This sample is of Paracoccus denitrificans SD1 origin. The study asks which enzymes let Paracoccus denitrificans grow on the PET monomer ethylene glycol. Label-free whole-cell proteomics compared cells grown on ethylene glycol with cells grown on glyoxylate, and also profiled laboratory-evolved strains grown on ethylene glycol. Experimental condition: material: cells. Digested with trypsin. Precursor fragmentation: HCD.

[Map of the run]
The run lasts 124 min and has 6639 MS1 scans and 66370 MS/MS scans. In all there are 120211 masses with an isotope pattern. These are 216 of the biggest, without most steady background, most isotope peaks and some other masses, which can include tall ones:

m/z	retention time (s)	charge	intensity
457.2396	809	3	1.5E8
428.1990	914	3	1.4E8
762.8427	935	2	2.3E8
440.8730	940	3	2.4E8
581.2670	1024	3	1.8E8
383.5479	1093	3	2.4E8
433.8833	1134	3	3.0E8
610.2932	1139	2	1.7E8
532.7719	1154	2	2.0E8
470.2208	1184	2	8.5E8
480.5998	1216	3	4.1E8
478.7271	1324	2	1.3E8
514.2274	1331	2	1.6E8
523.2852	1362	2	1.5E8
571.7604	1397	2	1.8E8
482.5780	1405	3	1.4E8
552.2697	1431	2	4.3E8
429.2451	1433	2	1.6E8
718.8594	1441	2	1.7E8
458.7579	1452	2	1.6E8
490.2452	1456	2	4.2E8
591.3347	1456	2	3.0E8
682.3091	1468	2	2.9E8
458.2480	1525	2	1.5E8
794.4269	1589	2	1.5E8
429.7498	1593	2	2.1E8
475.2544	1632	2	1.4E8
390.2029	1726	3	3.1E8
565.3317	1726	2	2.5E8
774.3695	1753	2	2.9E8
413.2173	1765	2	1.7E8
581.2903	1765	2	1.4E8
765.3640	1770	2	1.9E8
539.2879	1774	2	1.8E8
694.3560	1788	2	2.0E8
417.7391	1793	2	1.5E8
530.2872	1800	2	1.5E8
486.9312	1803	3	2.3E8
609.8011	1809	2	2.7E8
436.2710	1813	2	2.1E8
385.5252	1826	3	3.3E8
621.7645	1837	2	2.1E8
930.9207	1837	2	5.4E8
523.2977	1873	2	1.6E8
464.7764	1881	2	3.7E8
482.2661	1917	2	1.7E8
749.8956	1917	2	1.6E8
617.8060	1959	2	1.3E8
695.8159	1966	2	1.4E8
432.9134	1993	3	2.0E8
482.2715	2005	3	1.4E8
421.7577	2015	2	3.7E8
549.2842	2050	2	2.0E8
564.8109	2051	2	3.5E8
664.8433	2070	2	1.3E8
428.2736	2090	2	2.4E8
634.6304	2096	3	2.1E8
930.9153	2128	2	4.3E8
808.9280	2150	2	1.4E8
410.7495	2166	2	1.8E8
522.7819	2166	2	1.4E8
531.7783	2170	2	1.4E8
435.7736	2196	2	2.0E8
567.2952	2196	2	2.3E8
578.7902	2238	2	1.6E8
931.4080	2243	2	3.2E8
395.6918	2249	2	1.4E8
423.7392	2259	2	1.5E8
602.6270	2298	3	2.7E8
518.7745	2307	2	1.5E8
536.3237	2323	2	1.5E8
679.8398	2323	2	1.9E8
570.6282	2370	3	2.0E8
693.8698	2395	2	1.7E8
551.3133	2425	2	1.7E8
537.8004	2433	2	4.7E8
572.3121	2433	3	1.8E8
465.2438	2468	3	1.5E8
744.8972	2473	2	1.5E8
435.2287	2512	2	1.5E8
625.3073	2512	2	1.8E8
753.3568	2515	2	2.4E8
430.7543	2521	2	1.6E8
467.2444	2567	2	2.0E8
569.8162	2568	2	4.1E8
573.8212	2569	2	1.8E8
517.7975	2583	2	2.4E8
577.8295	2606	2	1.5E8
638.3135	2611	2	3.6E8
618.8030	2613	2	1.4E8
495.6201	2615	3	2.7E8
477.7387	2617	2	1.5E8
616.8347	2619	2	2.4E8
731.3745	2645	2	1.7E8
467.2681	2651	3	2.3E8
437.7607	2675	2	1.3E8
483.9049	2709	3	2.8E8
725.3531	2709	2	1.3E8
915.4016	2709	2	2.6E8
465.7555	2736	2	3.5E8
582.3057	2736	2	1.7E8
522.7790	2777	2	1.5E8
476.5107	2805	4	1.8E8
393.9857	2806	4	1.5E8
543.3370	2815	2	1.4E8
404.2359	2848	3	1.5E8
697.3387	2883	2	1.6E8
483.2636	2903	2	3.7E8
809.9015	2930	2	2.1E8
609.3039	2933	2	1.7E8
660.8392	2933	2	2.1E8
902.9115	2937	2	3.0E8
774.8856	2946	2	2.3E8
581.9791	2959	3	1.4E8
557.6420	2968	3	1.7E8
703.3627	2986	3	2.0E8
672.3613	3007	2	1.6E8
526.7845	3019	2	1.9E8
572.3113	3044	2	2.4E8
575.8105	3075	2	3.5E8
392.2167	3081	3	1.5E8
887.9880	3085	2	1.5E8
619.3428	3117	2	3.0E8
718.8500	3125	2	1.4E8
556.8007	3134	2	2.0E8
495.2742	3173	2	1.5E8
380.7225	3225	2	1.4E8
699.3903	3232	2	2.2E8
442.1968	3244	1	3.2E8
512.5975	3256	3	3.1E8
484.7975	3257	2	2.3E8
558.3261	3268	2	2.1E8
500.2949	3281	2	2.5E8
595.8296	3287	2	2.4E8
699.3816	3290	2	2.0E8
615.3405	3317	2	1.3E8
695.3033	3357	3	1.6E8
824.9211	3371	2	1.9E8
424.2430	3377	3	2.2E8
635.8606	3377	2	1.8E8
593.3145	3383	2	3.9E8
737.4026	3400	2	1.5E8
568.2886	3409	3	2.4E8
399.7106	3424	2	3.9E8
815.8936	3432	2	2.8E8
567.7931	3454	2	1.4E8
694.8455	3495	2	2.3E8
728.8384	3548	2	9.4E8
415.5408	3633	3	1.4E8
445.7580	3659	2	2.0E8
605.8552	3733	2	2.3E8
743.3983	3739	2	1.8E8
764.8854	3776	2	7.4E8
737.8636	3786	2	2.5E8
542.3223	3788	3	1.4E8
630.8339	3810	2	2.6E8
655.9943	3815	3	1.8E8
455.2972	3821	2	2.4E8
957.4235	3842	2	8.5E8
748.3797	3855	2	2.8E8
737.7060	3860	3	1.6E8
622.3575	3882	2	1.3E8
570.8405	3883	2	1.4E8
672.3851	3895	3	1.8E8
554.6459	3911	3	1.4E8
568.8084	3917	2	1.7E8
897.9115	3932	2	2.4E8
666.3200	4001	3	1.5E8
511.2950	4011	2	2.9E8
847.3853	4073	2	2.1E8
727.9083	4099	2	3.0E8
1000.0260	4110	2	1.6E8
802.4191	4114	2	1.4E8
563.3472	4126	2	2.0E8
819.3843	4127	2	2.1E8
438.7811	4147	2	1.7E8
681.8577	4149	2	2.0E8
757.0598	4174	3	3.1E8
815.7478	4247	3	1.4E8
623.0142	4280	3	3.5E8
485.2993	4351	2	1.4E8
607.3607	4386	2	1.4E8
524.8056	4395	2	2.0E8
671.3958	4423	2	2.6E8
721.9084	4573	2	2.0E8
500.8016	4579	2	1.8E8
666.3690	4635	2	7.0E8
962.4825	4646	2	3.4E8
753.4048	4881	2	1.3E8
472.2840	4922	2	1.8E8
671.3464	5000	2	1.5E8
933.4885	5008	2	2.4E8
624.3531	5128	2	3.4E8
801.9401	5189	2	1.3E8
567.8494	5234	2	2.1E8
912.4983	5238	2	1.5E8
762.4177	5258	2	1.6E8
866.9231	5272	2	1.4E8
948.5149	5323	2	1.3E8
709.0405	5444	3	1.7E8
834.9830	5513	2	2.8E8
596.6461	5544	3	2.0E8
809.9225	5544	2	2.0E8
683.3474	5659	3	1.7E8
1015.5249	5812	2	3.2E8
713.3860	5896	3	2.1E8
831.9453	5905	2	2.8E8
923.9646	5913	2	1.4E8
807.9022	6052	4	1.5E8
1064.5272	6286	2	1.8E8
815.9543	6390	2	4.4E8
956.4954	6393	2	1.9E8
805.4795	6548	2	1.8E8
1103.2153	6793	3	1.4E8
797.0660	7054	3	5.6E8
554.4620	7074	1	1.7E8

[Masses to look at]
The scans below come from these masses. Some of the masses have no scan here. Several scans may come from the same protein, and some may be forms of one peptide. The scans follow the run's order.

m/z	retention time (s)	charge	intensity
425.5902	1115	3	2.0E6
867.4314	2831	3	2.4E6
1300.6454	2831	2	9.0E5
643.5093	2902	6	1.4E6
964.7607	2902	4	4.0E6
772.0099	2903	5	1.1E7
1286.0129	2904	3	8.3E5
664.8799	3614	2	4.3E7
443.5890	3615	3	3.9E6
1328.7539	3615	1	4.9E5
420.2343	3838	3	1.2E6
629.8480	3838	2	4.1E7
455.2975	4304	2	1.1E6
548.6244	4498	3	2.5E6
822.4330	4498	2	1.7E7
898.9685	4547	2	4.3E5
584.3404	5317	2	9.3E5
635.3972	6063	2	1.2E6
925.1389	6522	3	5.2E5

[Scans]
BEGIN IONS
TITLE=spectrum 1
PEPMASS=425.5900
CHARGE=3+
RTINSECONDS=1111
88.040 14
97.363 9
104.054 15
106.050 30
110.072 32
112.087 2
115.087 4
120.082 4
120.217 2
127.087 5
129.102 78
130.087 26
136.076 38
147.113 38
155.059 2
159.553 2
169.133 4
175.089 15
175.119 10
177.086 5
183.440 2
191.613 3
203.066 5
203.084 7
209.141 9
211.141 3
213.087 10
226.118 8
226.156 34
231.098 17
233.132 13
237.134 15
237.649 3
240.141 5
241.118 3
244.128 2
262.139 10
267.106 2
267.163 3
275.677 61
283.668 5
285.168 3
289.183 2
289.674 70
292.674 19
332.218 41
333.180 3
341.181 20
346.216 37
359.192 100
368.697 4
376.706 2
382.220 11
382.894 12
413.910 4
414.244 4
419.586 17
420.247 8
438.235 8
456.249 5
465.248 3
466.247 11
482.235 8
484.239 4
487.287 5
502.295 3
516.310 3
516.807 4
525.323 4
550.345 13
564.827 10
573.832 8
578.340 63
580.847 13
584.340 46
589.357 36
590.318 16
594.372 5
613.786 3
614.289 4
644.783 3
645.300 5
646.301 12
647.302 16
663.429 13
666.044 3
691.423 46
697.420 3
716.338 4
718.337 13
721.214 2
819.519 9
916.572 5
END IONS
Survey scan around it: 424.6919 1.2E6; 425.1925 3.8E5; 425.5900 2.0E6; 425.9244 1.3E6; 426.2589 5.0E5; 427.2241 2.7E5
Marked peaks:
- y1, 147.113
- y2, 262.139
- y3, 359.192
- y4, 487.287
- y5, 584.340
- y5++, 292.674
- y6, 697.420
- y9++, 525.323
- y10++, 589.357
- b2, 226.118
- b3, 382.220
- b3++, 191.613
- b4++, 240.141
- b5, 578.340
- b5++, 289.674
- b6, 691.423
- b6++, 346.216
- b8, 916.572
- b10++, 564.827
- y1-H2O, 129.102
- y1-NH3, 130.087
- y2-H2O, 244.128
- y3-H2O, 341.181
- y5-H2O++, 283.668
- y10-NH3++, 580.847
- a5, 550.345
- a6, 663.429
- precursor-H2O+++, 419.586
- int(PD), 213.087
- int(PK), 226.156
- int(QR), 285.168
- int(PKPD), 438.235
- Imm-D, 88.040
- Imm-R-NH3, 112.087
First choice: PQRPVLPKPDK (confident)
From: Colicin import membrane protein (Pden_0808, A1B076)

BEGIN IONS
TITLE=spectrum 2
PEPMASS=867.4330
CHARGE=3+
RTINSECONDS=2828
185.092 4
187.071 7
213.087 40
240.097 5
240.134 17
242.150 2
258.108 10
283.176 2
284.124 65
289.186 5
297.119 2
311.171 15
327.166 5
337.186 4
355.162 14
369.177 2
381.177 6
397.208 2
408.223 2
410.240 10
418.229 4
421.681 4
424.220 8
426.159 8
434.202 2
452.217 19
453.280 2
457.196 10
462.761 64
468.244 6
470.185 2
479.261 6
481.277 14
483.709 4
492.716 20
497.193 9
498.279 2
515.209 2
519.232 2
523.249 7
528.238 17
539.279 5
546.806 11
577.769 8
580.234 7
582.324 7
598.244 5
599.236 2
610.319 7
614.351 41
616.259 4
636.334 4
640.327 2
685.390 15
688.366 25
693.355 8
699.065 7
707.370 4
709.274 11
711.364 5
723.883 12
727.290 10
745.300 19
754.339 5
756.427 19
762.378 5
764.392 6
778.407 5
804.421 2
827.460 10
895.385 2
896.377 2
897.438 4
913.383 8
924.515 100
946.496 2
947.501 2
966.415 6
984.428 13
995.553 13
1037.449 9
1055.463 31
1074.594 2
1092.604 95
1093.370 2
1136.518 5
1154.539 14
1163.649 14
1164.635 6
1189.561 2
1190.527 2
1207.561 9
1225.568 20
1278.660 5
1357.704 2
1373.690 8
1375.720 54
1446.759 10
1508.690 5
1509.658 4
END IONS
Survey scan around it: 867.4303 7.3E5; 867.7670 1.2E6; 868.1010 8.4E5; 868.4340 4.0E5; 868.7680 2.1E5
Marked peaks:
- y3, 289.186
- y4, 418.229
- y6, 614.351
- y7, 685.390
- y8, 756.427
- y9, 827.460
- y10, 924.515
- y10++, 462.761
- y11, 995.553
- y11++, 498.279
- y12, 1092.604
- y12++, 546.806
- y13, 1163.649
- y13++, 582.324
- y14, 1278.660
- y15, 1375.720
- y15++, 688.366
- y16, 1446.759
- y16++, 723.883
- b2, 258.108
- b5, 515.209
- b6, 616.259
- b7, 745.300
- b9, 913.383
- b10, 984.428
- b11, 1055.463
- b12, 1154.539
- b13, 1225.568
- b16, 1508.690
- y12-H2O, 1074.594
- y15-H2O, 1357.704
- b2-H2O, 240.097
- b3-H2O, 297.119
- b4-H2O, 426.159
- b6-H2O, 598.244
- b6-NH3, 599.236
- b7-H2O, 727.290
- b9-H2O, 895.385
- b10-H2O, 966.415
- b11-H2O, 1037.449
- b12-H2O, 1136.518
- b13-H2O, 1207.561
- int(PD-CO), 185.092
- int(GE), 187.071
- int(PD), 213.087
- int(PAA), 240.134
- int(AAV), 242.150
- int(APD), 284.124
- int(PAAA), 311.171
- int(APAP), 337.186
- int(APDA), 355.162
- int(EPAA), 369.177
- int(PDAP), 381.177
- int(APVE), 397.208
- int(PAPAA), 408.223
- int(PAAAV), 410.240
- int(PDAPA), 452.217
- int(PVEAA), 468.244
- int(PAPAAA), 479.261
- int(PAAAVA), 481.277
First choice: EQGEATEPAAAVAPDAPAPAAAPVEAAK (confident)
From: Colicin import membrane protein (Pden_0808, A1B076)

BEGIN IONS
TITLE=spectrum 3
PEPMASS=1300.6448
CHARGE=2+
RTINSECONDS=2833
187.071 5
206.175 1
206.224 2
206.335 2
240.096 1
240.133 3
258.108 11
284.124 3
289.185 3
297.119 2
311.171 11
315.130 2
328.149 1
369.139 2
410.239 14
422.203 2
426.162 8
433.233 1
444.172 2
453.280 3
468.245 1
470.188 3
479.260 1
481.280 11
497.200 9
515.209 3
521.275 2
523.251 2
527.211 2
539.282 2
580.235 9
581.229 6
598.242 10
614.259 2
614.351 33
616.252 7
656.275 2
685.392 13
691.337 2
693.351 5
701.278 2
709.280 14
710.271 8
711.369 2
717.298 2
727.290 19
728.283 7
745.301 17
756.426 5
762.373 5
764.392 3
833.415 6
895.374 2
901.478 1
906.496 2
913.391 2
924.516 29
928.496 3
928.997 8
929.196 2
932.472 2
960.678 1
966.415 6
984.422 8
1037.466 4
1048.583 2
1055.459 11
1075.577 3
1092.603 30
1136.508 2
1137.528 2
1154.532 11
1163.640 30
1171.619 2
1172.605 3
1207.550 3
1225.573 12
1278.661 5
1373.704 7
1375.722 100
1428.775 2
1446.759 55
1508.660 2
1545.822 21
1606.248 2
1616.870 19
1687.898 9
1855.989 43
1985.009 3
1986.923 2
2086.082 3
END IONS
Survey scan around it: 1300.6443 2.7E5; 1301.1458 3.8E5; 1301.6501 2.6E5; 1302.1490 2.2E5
Same neutral mass as scan 2, at another charge and at about the same time. Recurring here: scan 2's y7, y8, y10, y12, y13, y14, y15 and y16.
Marked peaks:
- y3, 289.185
- y6, 614.351
- y7, 685.392
- y8, 756.426
- y10, 924.516
- y12, 1092.603
- y13, 1163.640
- y14, 1278.661
- y15, 1375.722
- y16, 1446.759
- y17, 1545.822
- y18, 1616.870
- y19, 1687.898
- y21, 1855.989
- y21++, 928.496
- y22, 1985.009
- y23, 2086.082
- b2, 258.108
- b3, 315.130
- b4, 444.172
- b5, 515.209
- b6, 616.252
- b7, 745.301
- b9, 913.391
- b10, 984.422
- b11, 1055.459
- b12, 1154.532
- b13, 1225.573
- b22, 1986.923
- y10-H2O, 906.496
- y12-NH3, 1075.577
- b2-H2O, 240.096
- b3-H2O, 297.119
- b4-H2O, 426.162
- b5-H2O, 497.200
- b6-H2O, 598.242
- b7-H2O, 727.290
- b7-NH3, 728.283
- b9-H2O, 895.374
- b10-H2O, 966.415
- b11-H2O, 1037.466
- b12-H2O, 1136.508
- b13-H2O, 1207.550
- int(GE), 187.071
- int(PAA), 240.133
- int(APD), 284.124
- int(PAAA), 311.171
- int(TEP), 328.149
- int(PAAAV), 410.239
- int(PVEAA), 468.245
- int(PAPAAA), 479.260
- int(PAAAVA), 481.280
First choice: EQGEATEPAAAVAPDAPAPAAAPVEAAK (confident)
From: Colicin import membrane protein (Pden_0808, A1B076)

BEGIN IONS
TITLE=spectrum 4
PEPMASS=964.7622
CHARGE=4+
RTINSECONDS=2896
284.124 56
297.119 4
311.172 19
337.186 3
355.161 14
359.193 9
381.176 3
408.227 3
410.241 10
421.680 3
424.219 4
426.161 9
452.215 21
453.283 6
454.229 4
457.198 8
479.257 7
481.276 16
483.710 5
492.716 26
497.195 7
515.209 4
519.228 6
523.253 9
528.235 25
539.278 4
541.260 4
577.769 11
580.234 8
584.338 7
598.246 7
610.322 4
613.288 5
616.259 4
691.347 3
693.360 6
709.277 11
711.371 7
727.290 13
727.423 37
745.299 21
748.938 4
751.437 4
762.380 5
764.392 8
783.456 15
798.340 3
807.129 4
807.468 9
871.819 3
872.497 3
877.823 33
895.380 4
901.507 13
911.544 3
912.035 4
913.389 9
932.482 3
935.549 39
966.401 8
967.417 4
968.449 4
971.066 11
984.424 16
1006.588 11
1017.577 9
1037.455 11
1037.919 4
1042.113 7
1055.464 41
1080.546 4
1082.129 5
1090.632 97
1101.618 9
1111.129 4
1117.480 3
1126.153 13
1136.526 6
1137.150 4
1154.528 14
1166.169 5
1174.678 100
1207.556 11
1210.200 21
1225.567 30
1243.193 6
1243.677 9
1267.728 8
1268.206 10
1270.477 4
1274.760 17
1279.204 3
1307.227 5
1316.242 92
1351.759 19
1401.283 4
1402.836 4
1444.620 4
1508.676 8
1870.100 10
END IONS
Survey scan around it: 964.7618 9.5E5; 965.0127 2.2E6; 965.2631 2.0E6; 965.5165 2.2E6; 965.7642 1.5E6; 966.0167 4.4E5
Relative to scan 2, the neutral mass is about 1255.74 Da heavier. Recurring here: that scan's b6, b7, b9, b10, b11, b12, b13 and b16. Shifted by that mass, divided by the ion's charge: that scan's y6 to 1870.100 (y17 here), y10++ to 1090.632 (y21++ here), y11++ to 1126.153 (y22++ here), y12++ to 1174.678 (y23++ here), y13++ to 1210.200 (y24++ here).
Marked peaks:
- y3, 359.193
- y5, 584.338
- y11, 1274.760
- y12, 1402.836
- y17, 1870.100
- y17++, 935.549
- y18++, 971.066
- y19++, 1006.588
- y20++, 1042.113
- y21++, 1090.632
- y21+++, 727.423
- y22++, 1126.153
- y23++, 1174.678
- y23+++, 783.456
- y24++, 1210.200
- y24+++, 807.129
- y25++, 1267.728
- y26++, 1316.242
- y26+++, 877.823
- y27++, 1351.759
- y27+++, 901.507
- y28++, 1401.283
- y32+++, 1037.919
- b5, 515.209
- b6, 616.259
- b7, 745.299
- b9, 913.389
- b10, 984.424
- b11, 1055.464
- b12, 1154.528
- b13, 1225.567
- b16, 1508.676
- y21-NH3++, 1082.129
- y23-NH3++, 1166.169
- y26-H2O++, 1307.227
- b3-H2O, 297.119
- b4-H2O, 426.161
- b5-H2O, 497.195
- b6-H2O, 598.246
- b7-H2O, 727.290
- b9-H2O, 895.380
- b10-H2O, 966.401
- b10-NH3, 967.417
- b11-H2O, 1037.455
- b12-H2O, 1136.526
- b13-H2O, 1207.556
- int(APD), 284.124
- int(PAAA), 311.172
- int(APAP), 337.186
- int(APDA), 355.161
- int(PDAP), 381.176
- int(PAPAA), 408.227
- int(PAAAV), 410.241
- int(PDAPA), 452.215
- int(PAAAVA), 481.276
- y24+++ iso1, 807.468
First choice: EQGEATEPAAAVAPDAPAPAAAPVEAAKPQRPVLPKPDK (confident)
From: Colicin import membrane protein (Pden_0808, A1B076)

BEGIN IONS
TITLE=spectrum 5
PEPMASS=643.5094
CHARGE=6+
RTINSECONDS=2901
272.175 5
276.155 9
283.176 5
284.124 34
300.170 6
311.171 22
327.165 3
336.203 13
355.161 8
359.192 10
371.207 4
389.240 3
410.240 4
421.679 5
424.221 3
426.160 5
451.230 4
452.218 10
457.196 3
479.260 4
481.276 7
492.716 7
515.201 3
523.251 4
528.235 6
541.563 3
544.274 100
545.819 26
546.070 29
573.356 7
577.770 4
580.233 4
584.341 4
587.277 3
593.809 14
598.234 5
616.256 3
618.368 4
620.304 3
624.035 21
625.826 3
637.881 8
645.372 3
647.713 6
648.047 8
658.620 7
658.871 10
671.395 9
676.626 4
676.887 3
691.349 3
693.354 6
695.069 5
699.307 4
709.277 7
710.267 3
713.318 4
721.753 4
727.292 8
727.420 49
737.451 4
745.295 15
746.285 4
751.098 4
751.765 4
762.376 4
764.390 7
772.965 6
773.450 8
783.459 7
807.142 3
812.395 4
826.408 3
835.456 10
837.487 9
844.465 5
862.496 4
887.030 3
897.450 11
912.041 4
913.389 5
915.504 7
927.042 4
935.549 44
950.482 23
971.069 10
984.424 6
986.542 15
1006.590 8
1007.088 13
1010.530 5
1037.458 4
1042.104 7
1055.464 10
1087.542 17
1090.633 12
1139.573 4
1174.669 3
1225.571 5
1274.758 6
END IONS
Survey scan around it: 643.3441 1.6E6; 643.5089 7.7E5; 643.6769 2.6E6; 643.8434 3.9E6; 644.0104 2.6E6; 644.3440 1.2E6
The same neutral mass as scan 4, in a different charge state and at about the same time. Shared peaks include that scan's y18++, y19++, y20++, y21++, y21+++, y23++, y23+++ and y24+++.
Marked peaks:
- y3, 359.192
- y5, 584.341
- y11, 1274.758
- y11++, 637.881
- y13++, 737.451
- y14++, 772.965
- y15++, 837.487
- y16++, 887.030
- y17++, 935.549
- y17+++, 624.035
- y18++, 971.069
- y18+++, 647.713
- y19++, 1006.590
- y19+++, 671.395
- y20++, 1042.104
- y20+++, 695.069
- y21++, 1090.633
- y21+++, 727.420
- y22+++, 751.098
- y23++, 1174.669
- y23+++, 783.459
- y24+++, 807.142
- b6, 616.256
- b7, 745.295
- b9, 913.389
- b10, 984.424
- b11, 1055.464
- b13, 1225.571
- y17-NH3++, 927.042
- b4-H2O, 426.160
- b7-H2O, 727.292
- b11-H2O, 1037.458
- int(APD), 284.124
- int(PAAA), 311.171
- int(APDA), 355.161
- int(PAAAV), 410.240
- int(PAPAAA), 479.260
- int(PAAAVA), 481.276
- y18+++ iso1, 648.047
- y19++ iso1, 1007.088
First choice: EQGEATEPAAAVAPDAPAPAAAPVEAAKPQRPVLPKPDK (confident)
From: Colicin import membrane protein (Pden_0808, A1B076)

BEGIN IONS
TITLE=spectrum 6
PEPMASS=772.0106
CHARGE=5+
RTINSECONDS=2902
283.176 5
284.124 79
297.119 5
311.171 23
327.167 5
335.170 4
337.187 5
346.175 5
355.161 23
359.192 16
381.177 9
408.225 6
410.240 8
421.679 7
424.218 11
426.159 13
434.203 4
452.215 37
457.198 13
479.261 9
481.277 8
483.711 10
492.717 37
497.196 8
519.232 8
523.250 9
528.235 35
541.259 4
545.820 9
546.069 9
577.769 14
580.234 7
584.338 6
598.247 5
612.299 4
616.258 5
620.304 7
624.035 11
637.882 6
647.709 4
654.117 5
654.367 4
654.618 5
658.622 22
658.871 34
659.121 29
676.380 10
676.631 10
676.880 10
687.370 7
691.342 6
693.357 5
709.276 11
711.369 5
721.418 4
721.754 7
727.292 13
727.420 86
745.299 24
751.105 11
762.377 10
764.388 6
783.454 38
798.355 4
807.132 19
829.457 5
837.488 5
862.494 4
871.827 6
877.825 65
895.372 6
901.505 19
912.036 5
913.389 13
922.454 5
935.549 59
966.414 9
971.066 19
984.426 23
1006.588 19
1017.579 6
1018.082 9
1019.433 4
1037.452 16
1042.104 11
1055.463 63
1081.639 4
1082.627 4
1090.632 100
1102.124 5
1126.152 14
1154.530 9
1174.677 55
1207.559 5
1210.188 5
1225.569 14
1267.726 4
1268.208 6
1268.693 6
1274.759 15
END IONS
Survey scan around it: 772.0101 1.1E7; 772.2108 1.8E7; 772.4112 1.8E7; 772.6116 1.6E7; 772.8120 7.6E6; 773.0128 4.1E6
Same neutral mass as scan 4, in a different charge state and at about the same time. Shared peaks include scan 4's y21+++, y22++, y23++, y23+++, y24++, y24+++, y26+++ and y27+++.
Marked peaks:
- y3, 359.192
- y5, 584.338
- y11, 1274.759
- y11++, 637.882
- y15++, 837.488
- y17++, 935.549
- y17+++, 624.035
- y18++, 971.066
- y18+++, 647.709
- y19++, 1006.588
- y20++, 1042.104
- y21++, 1090.632
- y21+++, 727.420
- y22++, 1126.152
- y22+++, 751.105
- y23++, 1174.677
- y23+++, 783.454
- y24++, 1210.188
- y24+++, 807.132
- y26+++, 877.825
- y27+++, 901.505
- b6, 616.258
- b7, 745.299
- b9, 913.389
- b10, 984.426
- b11, 1055.463
- b12, 1154.530
- b13, 1225.569
- b3-H2O, 297.119
- b4-H2O, 426.159
- b5-H2O, 497.196
- b6-H2O, 598.247
- b7-H2O, 727.292
- b9-H2O, 895.372
- b10-H2O, 966.414
- b11-H2O, 1037.452
- b13-H2O, 1207.559
- int(APD), 284.124
- int(PAAA), 311.171
- int(APAP), 337.187
- int(APDA), 355.161
- int(PDAP), 381.177
- int(PAPAA), 408.225
- int(PAAAV), 410.240
- int(PDAPA), 452.215
- int(PAPAAA), 479.261
- int(PAAAVA), 481.277
First choice: EQGEATEPAAAVAPDAPAPAAAPVEAAKPQRPVLPKPDK (confident)
From: Colicin import membrane protein (Pden_0808, A1B076)

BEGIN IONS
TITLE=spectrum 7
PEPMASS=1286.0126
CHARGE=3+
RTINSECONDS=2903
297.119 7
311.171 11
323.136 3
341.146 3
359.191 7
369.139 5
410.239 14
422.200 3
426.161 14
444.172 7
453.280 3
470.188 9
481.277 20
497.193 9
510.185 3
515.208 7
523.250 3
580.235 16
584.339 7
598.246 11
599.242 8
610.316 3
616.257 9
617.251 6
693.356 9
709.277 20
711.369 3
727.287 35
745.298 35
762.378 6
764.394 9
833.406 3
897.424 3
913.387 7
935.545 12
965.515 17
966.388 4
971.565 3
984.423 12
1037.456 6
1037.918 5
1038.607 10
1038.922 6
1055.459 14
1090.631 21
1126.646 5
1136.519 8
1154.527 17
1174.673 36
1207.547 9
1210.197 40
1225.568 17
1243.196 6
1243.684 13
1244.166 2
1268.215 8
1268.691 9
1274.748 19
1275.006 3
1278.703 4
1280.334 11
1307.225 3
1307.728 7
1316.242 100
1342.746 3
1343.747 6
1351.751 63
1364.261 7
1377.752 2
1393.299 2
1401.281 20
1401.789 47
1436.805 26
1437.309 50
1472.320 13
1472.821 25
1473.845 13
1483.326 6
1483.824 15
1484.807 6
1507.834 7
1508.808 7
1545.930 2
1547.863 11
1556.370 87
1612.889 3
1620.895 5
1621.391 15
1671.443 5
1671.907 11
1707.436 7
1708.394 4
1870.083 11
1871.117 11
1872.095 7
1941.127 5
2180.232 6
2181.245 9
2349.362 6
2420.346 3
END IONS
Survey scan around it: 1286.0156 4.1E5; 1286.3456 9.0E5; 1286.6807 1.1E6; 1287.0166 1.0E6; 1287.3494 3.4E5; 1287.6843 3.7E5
The same neutral mass as scan 6, in a different charge state and at about the same time. Recurring here: that scan's b13, y3, y5, y11, y17++, y21++, y23++ and y24++.
Marked peaks:
- y3, 359.191
- y5, 584.339
- y11, 1274.748
- y17, 1870.083
- y17++, 935.545
- y18, 1941.127
- y21, 2180.232
- y21++, 1090.631
- y23++, 1174.673
- y24++, 1210.197
- y26++, 1316.242
- y27++, 1351.751
- y28++, 1401.281
- y29++, 1436.805
- y30++, 1472.320
- y31++, 1507.834
- y32++, 1556.370
- y33++, 1620.895
- b4, 444.172
- b5, 515.208
- b6, 616.257
- b7, 745.298
- b9, 913.387
- b10, 984.423
- b11, 1055.459
- b12, 1154.527
- b13, 1225.568
- y26-H2O++, 1307.225
- y26-NH3++, 1307.728
- y27-H2O++, 1342.746
- y32-NH3++, 1547.863
- b3-H2O, 297.119
- b4-H2O, 426.161
- b5-H2O, 497.193
- b6-H2O, 598.246
- b7-H2O, 727.287
- b11-H2O, 1037.456
- b12-H2O, 1136.519
- b13-H2O, 1207.547
- precursor-NH3+++, 1280.334
- int(PAAA), 311.171
- int(PAAAV), 410.239
- int(PAAAVA), 481.277
- y28++ iso1, 1401.789
- y29++ iso1, 1437.309
- y30++ iso1, 1472.821
- y33++ iso1, 1621.391
- y21 iso1, 2181.245
First choice: EQGEATEPAAAVAPDAPAPAAAPVEAAKPQRPVLPKPDK (fairly confident)
From: Colicin import membrane protein (Pden_0808, A1B076)

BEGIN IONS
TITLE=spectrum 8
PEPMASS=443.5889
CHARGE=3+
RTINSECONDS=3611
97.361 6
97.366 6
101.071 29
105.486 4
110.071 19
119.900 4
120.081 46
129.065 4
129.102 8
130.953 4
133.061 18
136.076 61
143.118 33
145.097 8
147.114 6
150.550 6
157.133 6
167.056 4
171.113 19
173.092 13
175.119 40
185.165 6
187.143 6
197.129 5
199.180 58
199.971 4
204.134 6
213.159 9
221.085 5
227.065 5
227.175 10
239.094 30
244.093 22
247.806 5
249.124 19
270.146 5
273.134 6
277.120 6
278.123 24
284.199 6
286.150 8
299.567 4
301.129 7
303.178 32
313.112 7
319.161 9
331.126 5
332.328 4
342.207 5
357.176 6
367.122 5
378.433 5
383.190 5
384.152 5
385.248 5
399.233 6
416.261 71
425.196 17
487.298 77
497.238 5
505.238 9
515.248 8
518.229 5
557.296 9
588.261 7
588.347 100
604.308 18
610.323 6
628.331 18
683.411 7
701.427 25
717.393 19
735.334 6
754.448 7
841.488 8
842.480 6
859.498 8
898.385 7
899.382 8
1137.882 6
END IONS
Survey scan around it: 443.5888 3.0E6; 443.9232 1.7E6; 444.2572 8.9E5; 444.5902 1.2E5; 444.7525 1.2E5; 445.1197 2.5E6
Marked peaks:
- y1, 175.119
- y2, 303.178
- y3, 416.261
- y4, 487.298
- y5, 588.347
- y6, 701.427
- y8, 859.498
- b2, 227.175
- b3, 342.207
- b5, 557.296
- b6, 628.331
- y2-NH3, 286.150
- y3-NH3, 399.233
- y6-H2O, 683.411
- y7-H2O, 754.448
- y8-H2O, 841.488
- y8-NH3, 842.480
- b6-H2O, 610.323
- a2, 199.180
- int(TA-CO), 145.097
- int(TA), 173.092
- int(DQ), 244.093
- int(DQS-H2O), 313.112
- int(DQS), 331.126
- int(LDQ), 357.176
- Imm-Q, 101.071
First choice: LLDQSALTALQR (confident)
From: Colicin import membrane protein (Pden_0808, A1B076)

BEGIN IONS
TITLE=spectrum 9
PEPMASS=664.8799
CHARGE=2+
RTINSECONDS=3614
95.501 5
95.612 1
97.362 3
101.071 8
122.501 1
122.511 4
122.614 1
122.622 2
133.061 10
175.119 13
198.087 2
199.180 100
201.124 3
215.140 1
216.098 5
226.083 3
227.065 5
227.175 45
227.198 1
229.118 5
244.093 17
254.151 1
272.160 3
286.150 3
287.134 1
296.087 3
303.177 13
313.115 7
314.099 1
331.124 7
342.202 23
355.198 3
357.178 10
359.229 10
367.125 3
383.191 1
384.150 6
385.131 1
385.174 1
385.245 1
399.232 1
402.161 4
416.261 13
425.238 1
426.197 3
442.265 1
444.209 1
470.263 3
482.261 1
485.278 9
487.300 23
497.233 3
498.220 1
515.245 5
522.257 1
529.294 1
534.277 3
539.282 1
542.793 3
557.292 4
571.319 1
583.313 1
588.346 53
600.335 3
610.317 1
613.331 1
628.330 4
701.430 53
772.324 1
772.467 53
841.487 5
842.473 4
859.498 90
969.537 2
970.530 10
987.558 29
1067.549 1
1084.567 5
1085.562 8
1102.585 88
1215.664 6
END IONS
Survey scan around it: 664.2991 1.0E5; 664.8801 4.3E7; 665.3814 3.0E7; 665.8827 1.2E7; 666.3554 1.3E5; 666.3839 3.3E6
The same neutral mass as scan 8, at another charge and at about the same time. Shared peaks include that scan's b6, y1, y2, y3, y4, y5, y6 and y8.
Marked peaks:
- y1, 175.119
- y2, 303.177
- y3, 416.261
- y4, 487.300
- y5, 588.346
- y6, 701.430
- y7, 772.467
- y8, 859.498
- y9, 987.558
- y10, 1102.585
- y11, 1215.664
- b2, 227.175
- b3, 342.202
- b4, 470.263
- b5, 557.292
- b6, 628.330
- y2-NH3, 286.150
- y3-NH3, 399.232
- y5-NH3, 571.319
- y8-H2O, 841.487
- y9-NH3, 970.530
- y9-H2O++, 485.278
- y10-H2O, 1084.567
- y10-NH3, 1085.562
- y10-H2O++, 542.793
- b5-H2O, 539.282
- b6-H2O, 610.317
- a2, 199.180
- a4, 442.265
- a5, 529.294
- a6, 600.335
- int(QS-H2O), 198.087
- int(LD-CO), 201.124
- int(LT), 215.140
- int(QS), 216.098
- int(LD), 229.118
- int(DQ), 244.093
- int(SAL-H2O), 254.151
- int(SAL), 272.160
- int(QSA), 287.134
- int(DQS-H2O), 313.115
- int(DQS), 331.124
- int(LDQ), 357.178
- int(DQSA), 402.161
- int(LDQS), 444.209
- Imm-Q, 101.071
First choice: LLDQSALTALQR (confident)
From: Colicin import membrane protein (Pden_0808, A1B076)

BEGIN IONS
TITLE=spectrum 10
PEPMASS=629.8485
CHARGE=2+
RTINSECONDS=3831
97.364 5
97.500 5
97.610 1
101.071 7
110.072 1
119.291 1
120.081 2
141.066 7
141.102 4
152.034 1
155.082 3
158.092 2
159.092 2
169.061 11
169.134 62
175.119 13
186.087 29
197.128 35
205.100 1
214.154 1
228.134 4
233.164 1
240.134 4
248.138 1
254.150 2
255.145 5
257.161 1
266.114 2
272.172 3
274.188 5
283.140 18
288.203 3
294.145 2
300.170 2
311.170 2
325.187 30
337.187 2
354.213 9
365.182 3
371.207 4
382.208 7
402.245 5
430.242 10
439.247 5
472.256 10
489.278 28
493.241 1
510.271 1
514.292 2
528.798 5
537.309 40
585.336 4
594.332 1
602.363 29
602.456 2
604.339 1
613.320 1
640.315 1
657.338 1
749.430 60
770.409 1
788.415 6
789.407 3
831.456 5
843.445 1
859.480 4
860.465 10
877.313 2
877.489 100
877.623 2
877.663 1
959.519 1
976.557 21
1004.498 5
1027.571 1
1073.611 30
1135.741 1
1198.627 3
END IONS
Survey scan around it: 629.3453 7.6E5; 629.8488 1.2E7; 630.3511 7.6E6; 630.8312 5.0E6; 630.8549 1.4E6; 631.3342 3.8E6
Marked peaks:
- y1, 175.119
- y2, 274.188
- y3, 402.245
- y4, 489.278
- y5, 602.363
- y6, 749.430
- y7, 877.489
- y7++, 439.247
- y8, 976.557
- y9, 1073.611
- y9++, 537.309
- y10++, 594.332
- b2, 186.087
- b3, 283.140
- b4, 382.208
- b5, 510.271
- b6, 657.338
- y2-NH3, 257.161
- y4-NH3, 472.256
- y5-NH3, 585.336
- y7-H2O, 859.480
- y7-NH3, 860.465
- y7-H2O++, 430.242
- y9-NH3++, 528.798
- b2-NH3, 169.061
- b3-NH3, 266.114
- b4-NH3, 365.182
- b5-NH3, 493.241
- b6-NH3, 640.315
- a2, 158.092
- a3, 255.145
- a4, 354.213
- int(PV-CO), 169.134
- int(PV), 197.128
- int(VQ), 228.134
- int(NPV), 311.170
- int(PVQ), 325.187
- Imm-Q, 101.071
- Imm-F, 120.081
First choice: ANPVQFISQVR (confident)
From: Protein translocase subunit SecE (secE, A1B009)

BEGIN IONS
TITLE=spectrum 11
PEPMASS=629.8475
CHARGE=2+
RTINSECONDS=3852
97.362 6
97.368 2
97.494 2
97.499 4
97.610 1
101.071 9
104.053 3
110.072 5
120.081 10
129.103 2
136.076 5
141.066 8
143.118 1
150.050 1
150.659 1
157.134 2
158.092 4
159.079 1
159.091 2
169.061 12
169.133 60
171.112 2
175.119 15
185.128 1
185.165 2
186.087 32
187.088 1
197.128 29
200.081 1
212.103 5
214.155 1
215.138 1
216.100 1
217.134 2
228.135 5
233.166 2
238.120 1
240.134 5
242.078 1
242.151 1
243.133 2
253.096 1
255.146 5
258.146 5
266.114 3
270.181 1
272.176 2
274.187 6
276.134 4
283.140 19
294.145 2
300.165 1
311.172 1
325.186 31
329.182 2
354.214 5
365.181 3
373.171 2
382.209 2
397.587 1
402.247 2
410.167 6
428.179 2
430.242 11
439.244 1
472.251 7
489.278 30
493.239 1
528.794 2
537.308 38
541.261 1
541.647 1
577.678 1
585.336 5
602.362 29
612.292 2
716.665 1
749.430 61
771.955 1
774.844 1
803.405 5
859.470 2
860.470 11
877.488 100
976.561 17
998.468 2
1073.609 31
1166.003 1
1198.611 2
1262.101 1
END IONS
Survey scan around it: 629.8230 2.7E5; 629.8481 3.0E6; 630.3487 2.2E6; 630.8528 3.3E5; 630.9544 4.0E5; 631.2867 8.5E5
The same precursor as scan 10 and at about the same time. The peaks in common include scan 10's y4, y5, y6, y7, y7++, y8, y9 and y9++.
Marked peaks:
- y1, 175.119
- y2, 274.187
- y3, 402.247
- y4, 489.278
- y5, 602.362
- y6, 749.430
- y7, 877.488
- y7++, 439.244
- y8, 976.561
- y9, 1073.609
- y9++, 537.308
- b2, 186.087
- b3, 283.140
- b4, 382.209
- y4-NH3, 472.251
- y5-NH3, 585.336
- y7-NH3, 860.470
- y7-H2O++, 430.242
- y9-NH3++, 528.794
- b2-NH3, 169.061
- b3-NH3, 266.114
- b4-NH3, 365.181
- b5-NH3, 493.239
- a2, 158.092
- a3, 255.146
- a4, 354.214
- int(PV-CO), 169.133
- int(PV), 197.128
- int(NP), 212.103
- int(VQ), 228.135
- int(QF), 276.134
- int(NPV), 311.172
- int(PVQ), 325.186
- int(ISQ), 329.182
- Imm-Q, 101.071
- Imm-F, 120.081
First choice: ANPVQFISQVR (confident)
From: Protein translocase subunit SecE (secE, A1B009)

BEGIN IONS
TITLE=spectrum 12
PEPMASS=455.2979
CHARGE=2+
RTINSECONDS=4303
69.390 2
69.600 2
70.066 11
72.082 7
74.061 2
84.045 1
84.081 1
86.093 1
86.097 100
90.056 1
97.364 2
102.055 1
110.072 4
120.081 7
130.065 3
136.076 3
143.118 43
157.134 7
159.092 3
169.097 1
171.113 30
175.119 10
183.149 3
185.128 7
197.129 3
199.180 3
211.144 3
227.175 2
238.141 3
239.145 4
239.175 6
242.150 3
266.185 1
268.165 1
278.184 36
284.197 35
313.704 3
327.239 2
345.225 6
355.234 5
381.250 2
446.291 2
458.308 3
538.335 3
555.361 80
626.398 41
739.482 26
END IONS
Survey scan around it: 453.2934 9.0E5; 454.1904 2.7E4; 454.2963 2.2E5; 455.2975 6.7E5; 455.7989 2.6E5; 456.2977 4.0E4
Marked peaks:
- y1, 175.119
- y3, 345.225
- y4, 458.308
- y5, 555.361
- y5++, 278.184
- y6, 626.398
- y6++, 313.704
- y7, 739.482
- b2, 171.113
- b3, 284.197
- b4, 355.234
- y5-NH3, 538.335
- b3-H2O, 266.185
- a2, 143.118
- a4, 327.239
- precursor-H2O++, 446.291
- int(LA-CO), 157.134
- int(AP), 169.097
- int(PL-CO), 183.149
- int(LA), 185.128
- int(LL-CO), 199.180
- int(PL), 211.144
- int(LL), 227.175
- int(PLG), 268.165
- int(PLGI), 381.250
- Imm-P, 70.066
- Imm-L/I, 86.097
First choice: GLLAPLGIR (confident)
From: HlyC/CorC family transporter (Pden_1278, A1B1I9)

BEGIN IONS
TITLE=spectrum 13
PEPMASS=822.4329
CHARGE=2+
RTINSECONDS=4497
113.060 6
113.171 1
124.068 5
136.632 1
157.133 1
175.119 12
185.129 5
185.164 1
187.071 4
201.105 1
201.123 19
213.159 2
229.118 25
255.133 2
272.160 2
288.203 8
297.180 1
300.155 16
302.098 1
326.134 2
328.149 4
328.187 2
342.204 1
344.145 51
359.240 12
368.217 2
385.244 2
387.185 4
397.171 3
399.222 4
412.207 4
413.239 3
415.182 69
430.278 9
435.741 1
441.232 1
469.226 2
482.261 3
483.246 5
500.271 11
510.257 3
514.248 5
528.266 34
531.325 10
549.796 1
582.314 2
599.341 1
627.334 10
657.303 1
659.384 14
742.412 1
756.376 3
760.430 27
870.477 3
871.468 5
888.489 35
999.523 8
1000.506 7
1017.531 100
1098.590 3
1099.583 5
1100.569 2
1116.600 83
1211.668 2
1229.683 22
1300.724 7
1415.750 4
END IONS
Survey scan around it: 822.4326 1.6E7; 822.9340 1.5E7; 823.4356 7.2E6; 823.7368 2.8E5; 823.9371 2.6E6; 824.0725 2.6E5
Marked peaks:
- y1, 175.119
- y2, 288.203
- y3, 359.240
- y4, 430.278
- y5, 531.325
- y6, 659.384
- y7, 760.430
- y8, 888.489
- y9, 1017.531
- y10, 1116.600
- y11, 1229.683
- y12, 1300.724
- y13, 1415.750
- b2, 229.118
- b3, 344.145
- b4, 415.182
- b5, 528.266
- b6, 627.334
- b7, 756.376
- y8-H2O, 870.477
- y8-NH3, 871.468
- y8-H2O++, 435.741
- y9-H2O, 999.523
- y9-NH3, 1000.506
- y10-H2O, 1098.590
- y10-NH3, 1099.583
- y10-H2O++, 549.796
- y11-H2O, 1211.668
- b3-H2O, 326.134
- b4-H2O, 397.171
- b5-H2O, 510.257
- a2, 201.123
- a4, 387.185
- a5, 500.271
- a6, 599.341
- int(AL-CO), 157.133
- int(AL), 185.129
- int(LV-CO), 185.164
- int(DA), 187.071
- int(LV), 213.159
- int(LDA), 300.155
- int(LVE), 342.204
- int(DALV), 399.222
- int(LDAL), 413.239
First choice: DLDALVEQTQTAALR (confident)
From: Colicin import membrane protein (Pden_0808, A1B076)

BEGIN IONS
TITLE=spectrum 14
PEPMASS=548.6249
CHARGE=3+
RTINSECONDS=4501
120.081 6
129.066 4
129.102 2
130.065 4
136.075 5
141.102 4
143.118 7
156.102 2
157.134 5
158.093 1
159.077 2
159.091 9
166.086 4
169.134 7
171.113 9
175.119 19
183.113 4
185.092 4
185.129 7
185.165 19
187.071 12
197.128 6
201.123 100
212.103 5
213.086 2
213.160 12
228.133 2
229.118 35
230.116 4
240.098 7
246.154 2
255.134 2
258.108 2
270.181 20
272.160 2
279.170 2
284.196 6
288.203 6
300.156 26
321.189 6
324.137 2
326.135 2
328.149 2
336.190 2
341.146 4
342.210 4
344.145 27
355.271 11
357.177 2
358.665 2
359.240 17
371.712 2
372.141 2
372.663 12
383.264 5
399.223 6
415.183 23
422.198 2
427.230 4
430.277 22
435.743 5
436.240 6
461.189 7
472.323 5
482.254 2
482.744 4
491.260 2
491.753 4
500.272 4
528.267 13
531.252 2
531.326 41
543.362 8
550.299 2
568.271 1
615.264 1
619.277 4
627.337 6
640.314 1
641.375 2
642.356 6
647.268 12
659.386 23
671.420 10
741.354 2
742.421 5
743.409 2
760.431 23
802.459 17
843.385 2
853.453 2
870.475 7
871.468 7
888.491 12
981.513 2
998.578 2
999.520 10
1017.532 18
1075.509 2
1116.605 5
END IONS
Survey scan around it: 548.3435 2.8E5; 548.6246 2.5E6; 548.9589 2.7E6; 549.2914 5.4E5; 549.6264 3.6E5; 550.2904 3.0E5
The same neutral mass as scan 13, in a different charge state and at about the same time. The peaks in common include scan 13's y3, y4, y5, y6, y7, y8, y9 and y10.
Marked peaks:
- y1, 175.119
- y2, 288.203
- y3, 359.240
- y4, 430.277
- y5, 531.326
- y6, 659.386
- y7, 760.431
- y8, 888.491
- y9, 1017.532
- y10, 1116.605
- b2, 229.118
- b3, 344.145
- b4, 415.183
- b5, 528.267
- b6, 627.337
- y1-NH3, 158.093
- y3-NH3, 342.210
- y6-H2O, 641.375
- y6-NH3, 642.356
- y6-H2O++, 321.189
- y7-H2O, 742.421
- y7-NH3, 743.409
- y7-H2O++, 371.712
- y8-H2O, 870.475
- y8-NH3, 871.468
- y8-H2O++, 435.743
- y8-NH3++, 436.240
- y9-H2O, 999.520
- b3-H2O, 326.135
- a2, 201.123
- a5, 500.272
- int(AL-CO), 157.134
- int(DA-CO), 159.077
- int(AL), 185.129
- int(LV-CO), 185.165
- int(DA), 187.071
- int(QT-H2O), 212.103
- int(LV), 213.160
- int(QT), 230.116
- int(EQ-H2O), 240.098
- int(EQ), 258.108
- int(ALV), 284.196
- int(LDA), 300.156
- int(VEQ), 357.177
- int(DALV), 399.223
First choice: DLDALVEQTQTAALR (confident)
From: Colicin import membrane protein (Pden_0808, A1B076)

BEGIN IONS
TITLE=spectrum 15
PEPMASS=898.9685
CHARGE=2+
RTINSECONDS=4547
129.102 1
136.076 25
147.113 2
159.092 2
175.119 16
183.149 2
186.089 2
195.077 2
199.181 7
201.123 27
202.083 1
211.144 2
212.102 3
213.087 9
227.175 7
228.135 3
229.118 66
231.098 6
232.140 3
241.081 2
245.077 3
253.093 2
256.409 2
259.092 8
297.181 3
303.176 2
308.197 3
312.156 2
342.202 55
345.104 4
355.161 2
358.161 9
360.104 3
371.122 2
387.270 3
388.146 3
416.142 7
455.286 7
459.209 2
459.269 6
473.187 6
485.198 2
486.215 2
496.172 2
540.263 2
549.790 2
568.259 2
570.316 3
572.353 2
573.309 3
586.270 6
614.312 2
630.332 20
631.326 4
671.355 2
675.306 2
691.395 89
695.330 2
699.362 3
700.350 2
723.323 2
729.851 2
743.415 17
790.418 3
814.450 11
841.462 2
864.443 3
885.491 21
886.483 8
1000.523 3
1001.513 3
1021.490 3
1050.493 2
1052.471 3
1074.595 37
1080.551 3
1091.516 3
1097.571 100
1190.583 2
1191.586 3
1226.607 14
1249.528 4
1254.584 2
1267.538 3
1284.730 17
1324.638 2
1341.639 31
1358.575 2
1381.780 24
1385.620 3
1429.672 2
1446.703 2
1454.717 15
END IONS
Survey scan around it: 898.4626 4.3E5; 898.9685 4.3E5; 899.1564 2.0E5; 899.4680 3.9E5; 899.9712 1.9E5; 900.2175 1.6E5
Marked peaks: none
First choice: unassigned

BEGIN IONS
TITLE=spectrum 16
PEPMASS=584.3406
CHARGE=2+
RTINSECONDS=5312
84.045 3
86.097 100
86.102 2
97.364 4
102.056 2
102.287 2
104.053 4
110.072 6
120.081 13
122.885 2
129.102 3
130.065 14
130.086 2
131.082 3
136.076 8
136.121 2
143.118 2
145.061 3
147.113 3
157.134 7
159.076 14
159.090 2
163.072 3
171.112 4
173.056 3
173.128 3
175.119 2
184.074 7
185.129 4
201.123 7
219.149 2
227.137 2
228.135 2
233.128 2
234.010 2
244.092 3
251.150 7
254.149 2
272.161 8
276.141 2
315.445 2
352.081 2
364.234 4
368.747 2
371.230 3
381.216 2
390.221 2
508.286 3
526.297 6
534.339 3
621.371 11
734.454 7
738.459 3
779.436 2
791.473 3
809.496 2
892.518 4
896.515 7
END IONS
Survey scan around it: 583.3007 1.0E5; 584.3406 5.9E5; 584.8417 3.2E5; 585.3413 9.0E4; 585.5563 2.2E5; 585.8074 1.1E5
Marked peaks:
- y2, 163.072
- y5, 526.297
- y7, 738.459
- y8, 809.496
- y9, 896.515
- b2, 159.076
- b3, 272.161
- b8, 779.436
- b8++, 390.221
- b9, 892.518
- y2-H2O, 145.061
- y4-H2O, 371.230
- y5-H2O, 508.286
- y6-H2O, 621.371
- y8-H2O, 791.473
- b3-H2O, 254.149
- b8-H2O++, 381.216
- a2, 131.082
- int(GL-CO), 143.118
- int(GL), 171.112
- int(LS-CO), 173.128
- int(LS), 201.123
- int(IH), 251.150
- int(IHL), 364.234
- Imm-L/I, 86.097
- Imm-H, 110.072
First choice: TGLSAVIHLIGS (confident)
From: Protein translocase subunit SecE (secE, A1B009)

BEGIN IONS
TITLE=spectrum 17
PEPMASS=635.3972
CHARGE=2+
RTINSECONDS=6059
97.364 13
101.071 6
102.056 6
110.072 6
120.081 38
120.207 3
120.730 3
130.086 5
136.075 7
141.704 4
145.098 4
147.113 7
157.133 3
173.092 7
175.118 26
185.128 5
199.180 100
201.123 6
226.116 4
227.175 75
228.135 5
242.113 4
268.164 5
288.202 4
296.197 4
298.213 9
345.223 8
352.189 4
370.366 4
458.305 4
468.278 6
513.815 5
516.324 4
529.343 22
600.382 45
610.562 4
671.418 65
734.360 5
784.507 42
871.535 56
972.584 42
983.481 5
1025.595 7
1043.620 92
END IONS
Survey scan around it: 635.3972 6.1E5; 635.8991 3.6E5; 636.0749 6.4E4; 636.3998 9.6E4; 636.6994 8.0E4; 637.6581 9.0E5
Marked peaks:
- y1, 175.118
- y2, 288.202
- y3, 345.223
- y4, 458.305
- y5, 529.343
- y6, 600.382
- y7, 671.418
- y8, 784.507
- y9, 871.535
- y10, 972.584
- y11, 1043.620
- b2, 227.175
- b3, 298.213
- b5-H2O, 468.278
- a2, 199.180
- int(AT-CO), 145.098
- int(LA-CO), 157.133
- int(AT), 173.092
- int(LA), 185.128
- int(SL), 201.123
First choice: LLATSLAAALGLR (confident)
From: HlyC/CorC family transporter (Pden_1278, A1B1I9)

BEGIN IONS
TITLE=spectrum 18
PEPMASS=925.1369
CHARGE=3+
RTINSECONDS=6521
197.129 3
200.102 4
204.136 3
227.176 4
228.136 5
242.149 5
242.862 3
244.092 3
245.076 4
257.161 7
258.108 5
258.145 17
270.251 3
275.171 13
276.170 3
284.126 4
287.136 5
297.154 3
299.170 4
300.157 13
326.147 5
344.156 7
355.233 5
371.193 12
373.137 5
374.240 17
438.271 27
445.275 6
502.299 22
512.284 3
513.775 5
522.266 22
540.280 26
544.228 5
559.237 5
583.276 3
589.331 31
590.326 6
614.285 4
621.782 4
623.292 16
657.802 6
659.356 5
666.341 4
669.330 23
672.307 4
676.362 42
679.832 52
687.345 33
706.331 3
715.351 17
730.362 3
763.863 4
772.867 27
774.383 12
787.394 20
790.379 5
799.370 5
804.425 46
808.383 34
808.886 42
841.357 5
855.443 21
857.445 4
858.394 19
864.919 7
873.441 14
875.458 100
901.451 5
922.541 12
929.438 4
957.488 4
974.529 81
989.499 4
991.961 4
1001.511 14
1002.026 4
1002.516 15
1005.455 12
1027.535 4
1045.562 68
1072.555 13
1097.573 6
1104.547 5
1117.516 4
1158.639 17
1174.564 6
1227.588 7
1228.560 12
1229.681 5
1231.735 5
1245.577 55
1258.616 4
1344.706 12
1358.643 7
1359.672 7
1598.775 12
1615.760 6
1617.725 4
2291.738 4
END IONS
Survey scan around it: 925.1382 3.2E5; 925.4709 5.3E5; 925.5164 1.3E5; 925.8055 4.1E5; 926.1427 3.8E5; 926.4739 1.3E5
Marked peaks:
- y2, 275.171
- y3, 374.240
- y4, 445.275
- y5, 502.299
- y6, 589.331
- y7, 676.362
- y8, 804.425
- y9, 875.458
- y10, 974.529
- y11, 1045.562
- y12, 1158.639
- y13, 1229.681
- y14, 1344.706
- b4, 287.136
- b5, 344.156
- b7, 540.280
- b8, 687.345
- b9, 774.383
- b10, 873.441
- b11, 1001.511
- b13, 1245.577
- b14, 1358.643
- b17, 1615.760
- y2-H2O, 257.161
- y2-NH3, 258.145
- y8-NH3, 787.394
- y9-H2O, 857.445
- y10-NH3, 957.488
- b5-H2O, 326.147
- b7-H2O, 522.266
- b8-H2O, 669.330
- b10-H2O, 855.443
- b13-NH3, 1228.560
- a7, 512.284
- a8, 659.356
- int(PV), 197.129
- int(AQ), 200.102
- int(VQ), 228.136
- int(AVA), 242.149
- int(QD), 244.092
- int(DE), 245.076
- int(ADA), 258.108
- int(VAQ), 299.170
- int(IAD), 300.157
- int(ALAV), 355.233
- int(IADA), 371.193
- int(QDE), 373.137
- b11 iso1, 1002.516
First choice: AGGTGPVFSVQDEIADALAVAQSSGAVQK (confident)
From: HlyC/CorC family transporter (Pden_1278, A1B1I9)

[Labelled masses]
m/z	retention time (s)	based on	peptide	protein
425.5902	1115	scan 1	PQRPVLPKPDK	Colicin import membrane protein (A1B076)
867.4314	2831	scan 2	EQGEATEPAAAVAPDAPAPAAAPVEAAK	Colicin import membrane protein (A1B076)
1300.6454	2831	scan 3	EQGEATEPAAAVAPDAPAPAAAPVEAAK	Colicin import membrane protein (A1B076)
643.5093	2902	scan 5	EQGEATEPAAAVAPDAPAPAAAPVEAAKPQRPVLPKPDK	Colicin import membrane protein (A1B076)
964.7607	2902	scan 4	EQGEATEPAAAVAPDAPAPAAAPVEAAKPQRPVLPKPDK	Colicin import membrane protein (A1B076)
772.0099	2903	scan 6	EQGEATEPAAAVAPDAPAPAAAPVEAAKPQRPVLPKPDK	Colicin import membrane protein (A1B076)
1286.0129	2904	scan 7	EQGEATEPAAAVAPDAPAPAAAPVEAAKPQRPVLPKPDK	Colicin import membrane protein (A1B076)
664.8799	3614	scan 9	LLDQSALTALQR	Colicin import membrane protein (A1B076)
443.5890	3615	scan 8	LLDQSALTALQR	Colicin import membrane protein (A1B076)
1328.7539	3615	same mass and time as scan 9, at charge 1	LLDQSALTALQR	Colicin import membrane protein (A1B076)
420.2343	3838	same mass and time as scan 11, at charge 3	ANPVQFISQVR	secE
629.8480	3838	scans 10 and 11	ANPVQFISQVR	secE
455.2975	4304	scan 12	GLLAPLGIR	HlyC/CorC family transporter (A1B1I9)
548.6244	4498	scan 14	DLDALVEQTQTAALR	Colicin import membrane protein (A1B076)
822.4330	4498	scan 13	DLDALVEQTQTAALR	Colicin import membrane protein (A1B076)
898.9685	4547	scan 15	not assigned	-
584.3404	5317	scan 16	TGLSAVIHLIGS	secE
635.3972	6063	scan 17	LLATSLAAALGLR	HlyC/CorC family transporter (A1B1I9)
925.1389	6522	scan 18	AGGTGPVFSVQDEIADALAVAQSSGAVQK	HlyC/CorC family transporter (A1B1I9)

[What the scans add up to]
- Scans 1, 2, 3, 4, 5, 6, 7, 8, 9, 13 and 14: 5 peptides of Colicin import membrane protein (Pden_0808, A1B076). These scans cover residues 14-40 and 74-112 of its 184 residues.
- Scans 10, 11 and 16: 2 peptides of Protein translocase subunit SecE (secE, A1B009). These scans cover residues 19-29 and 70-81 of its 81 residues.
- Scans 12, 17 and 18: 3 peptides of HlyC/CorC family transporter (Pden_1278, A1B1I9). These scans cover residues 86-98 and 163-200 of its 450 residues.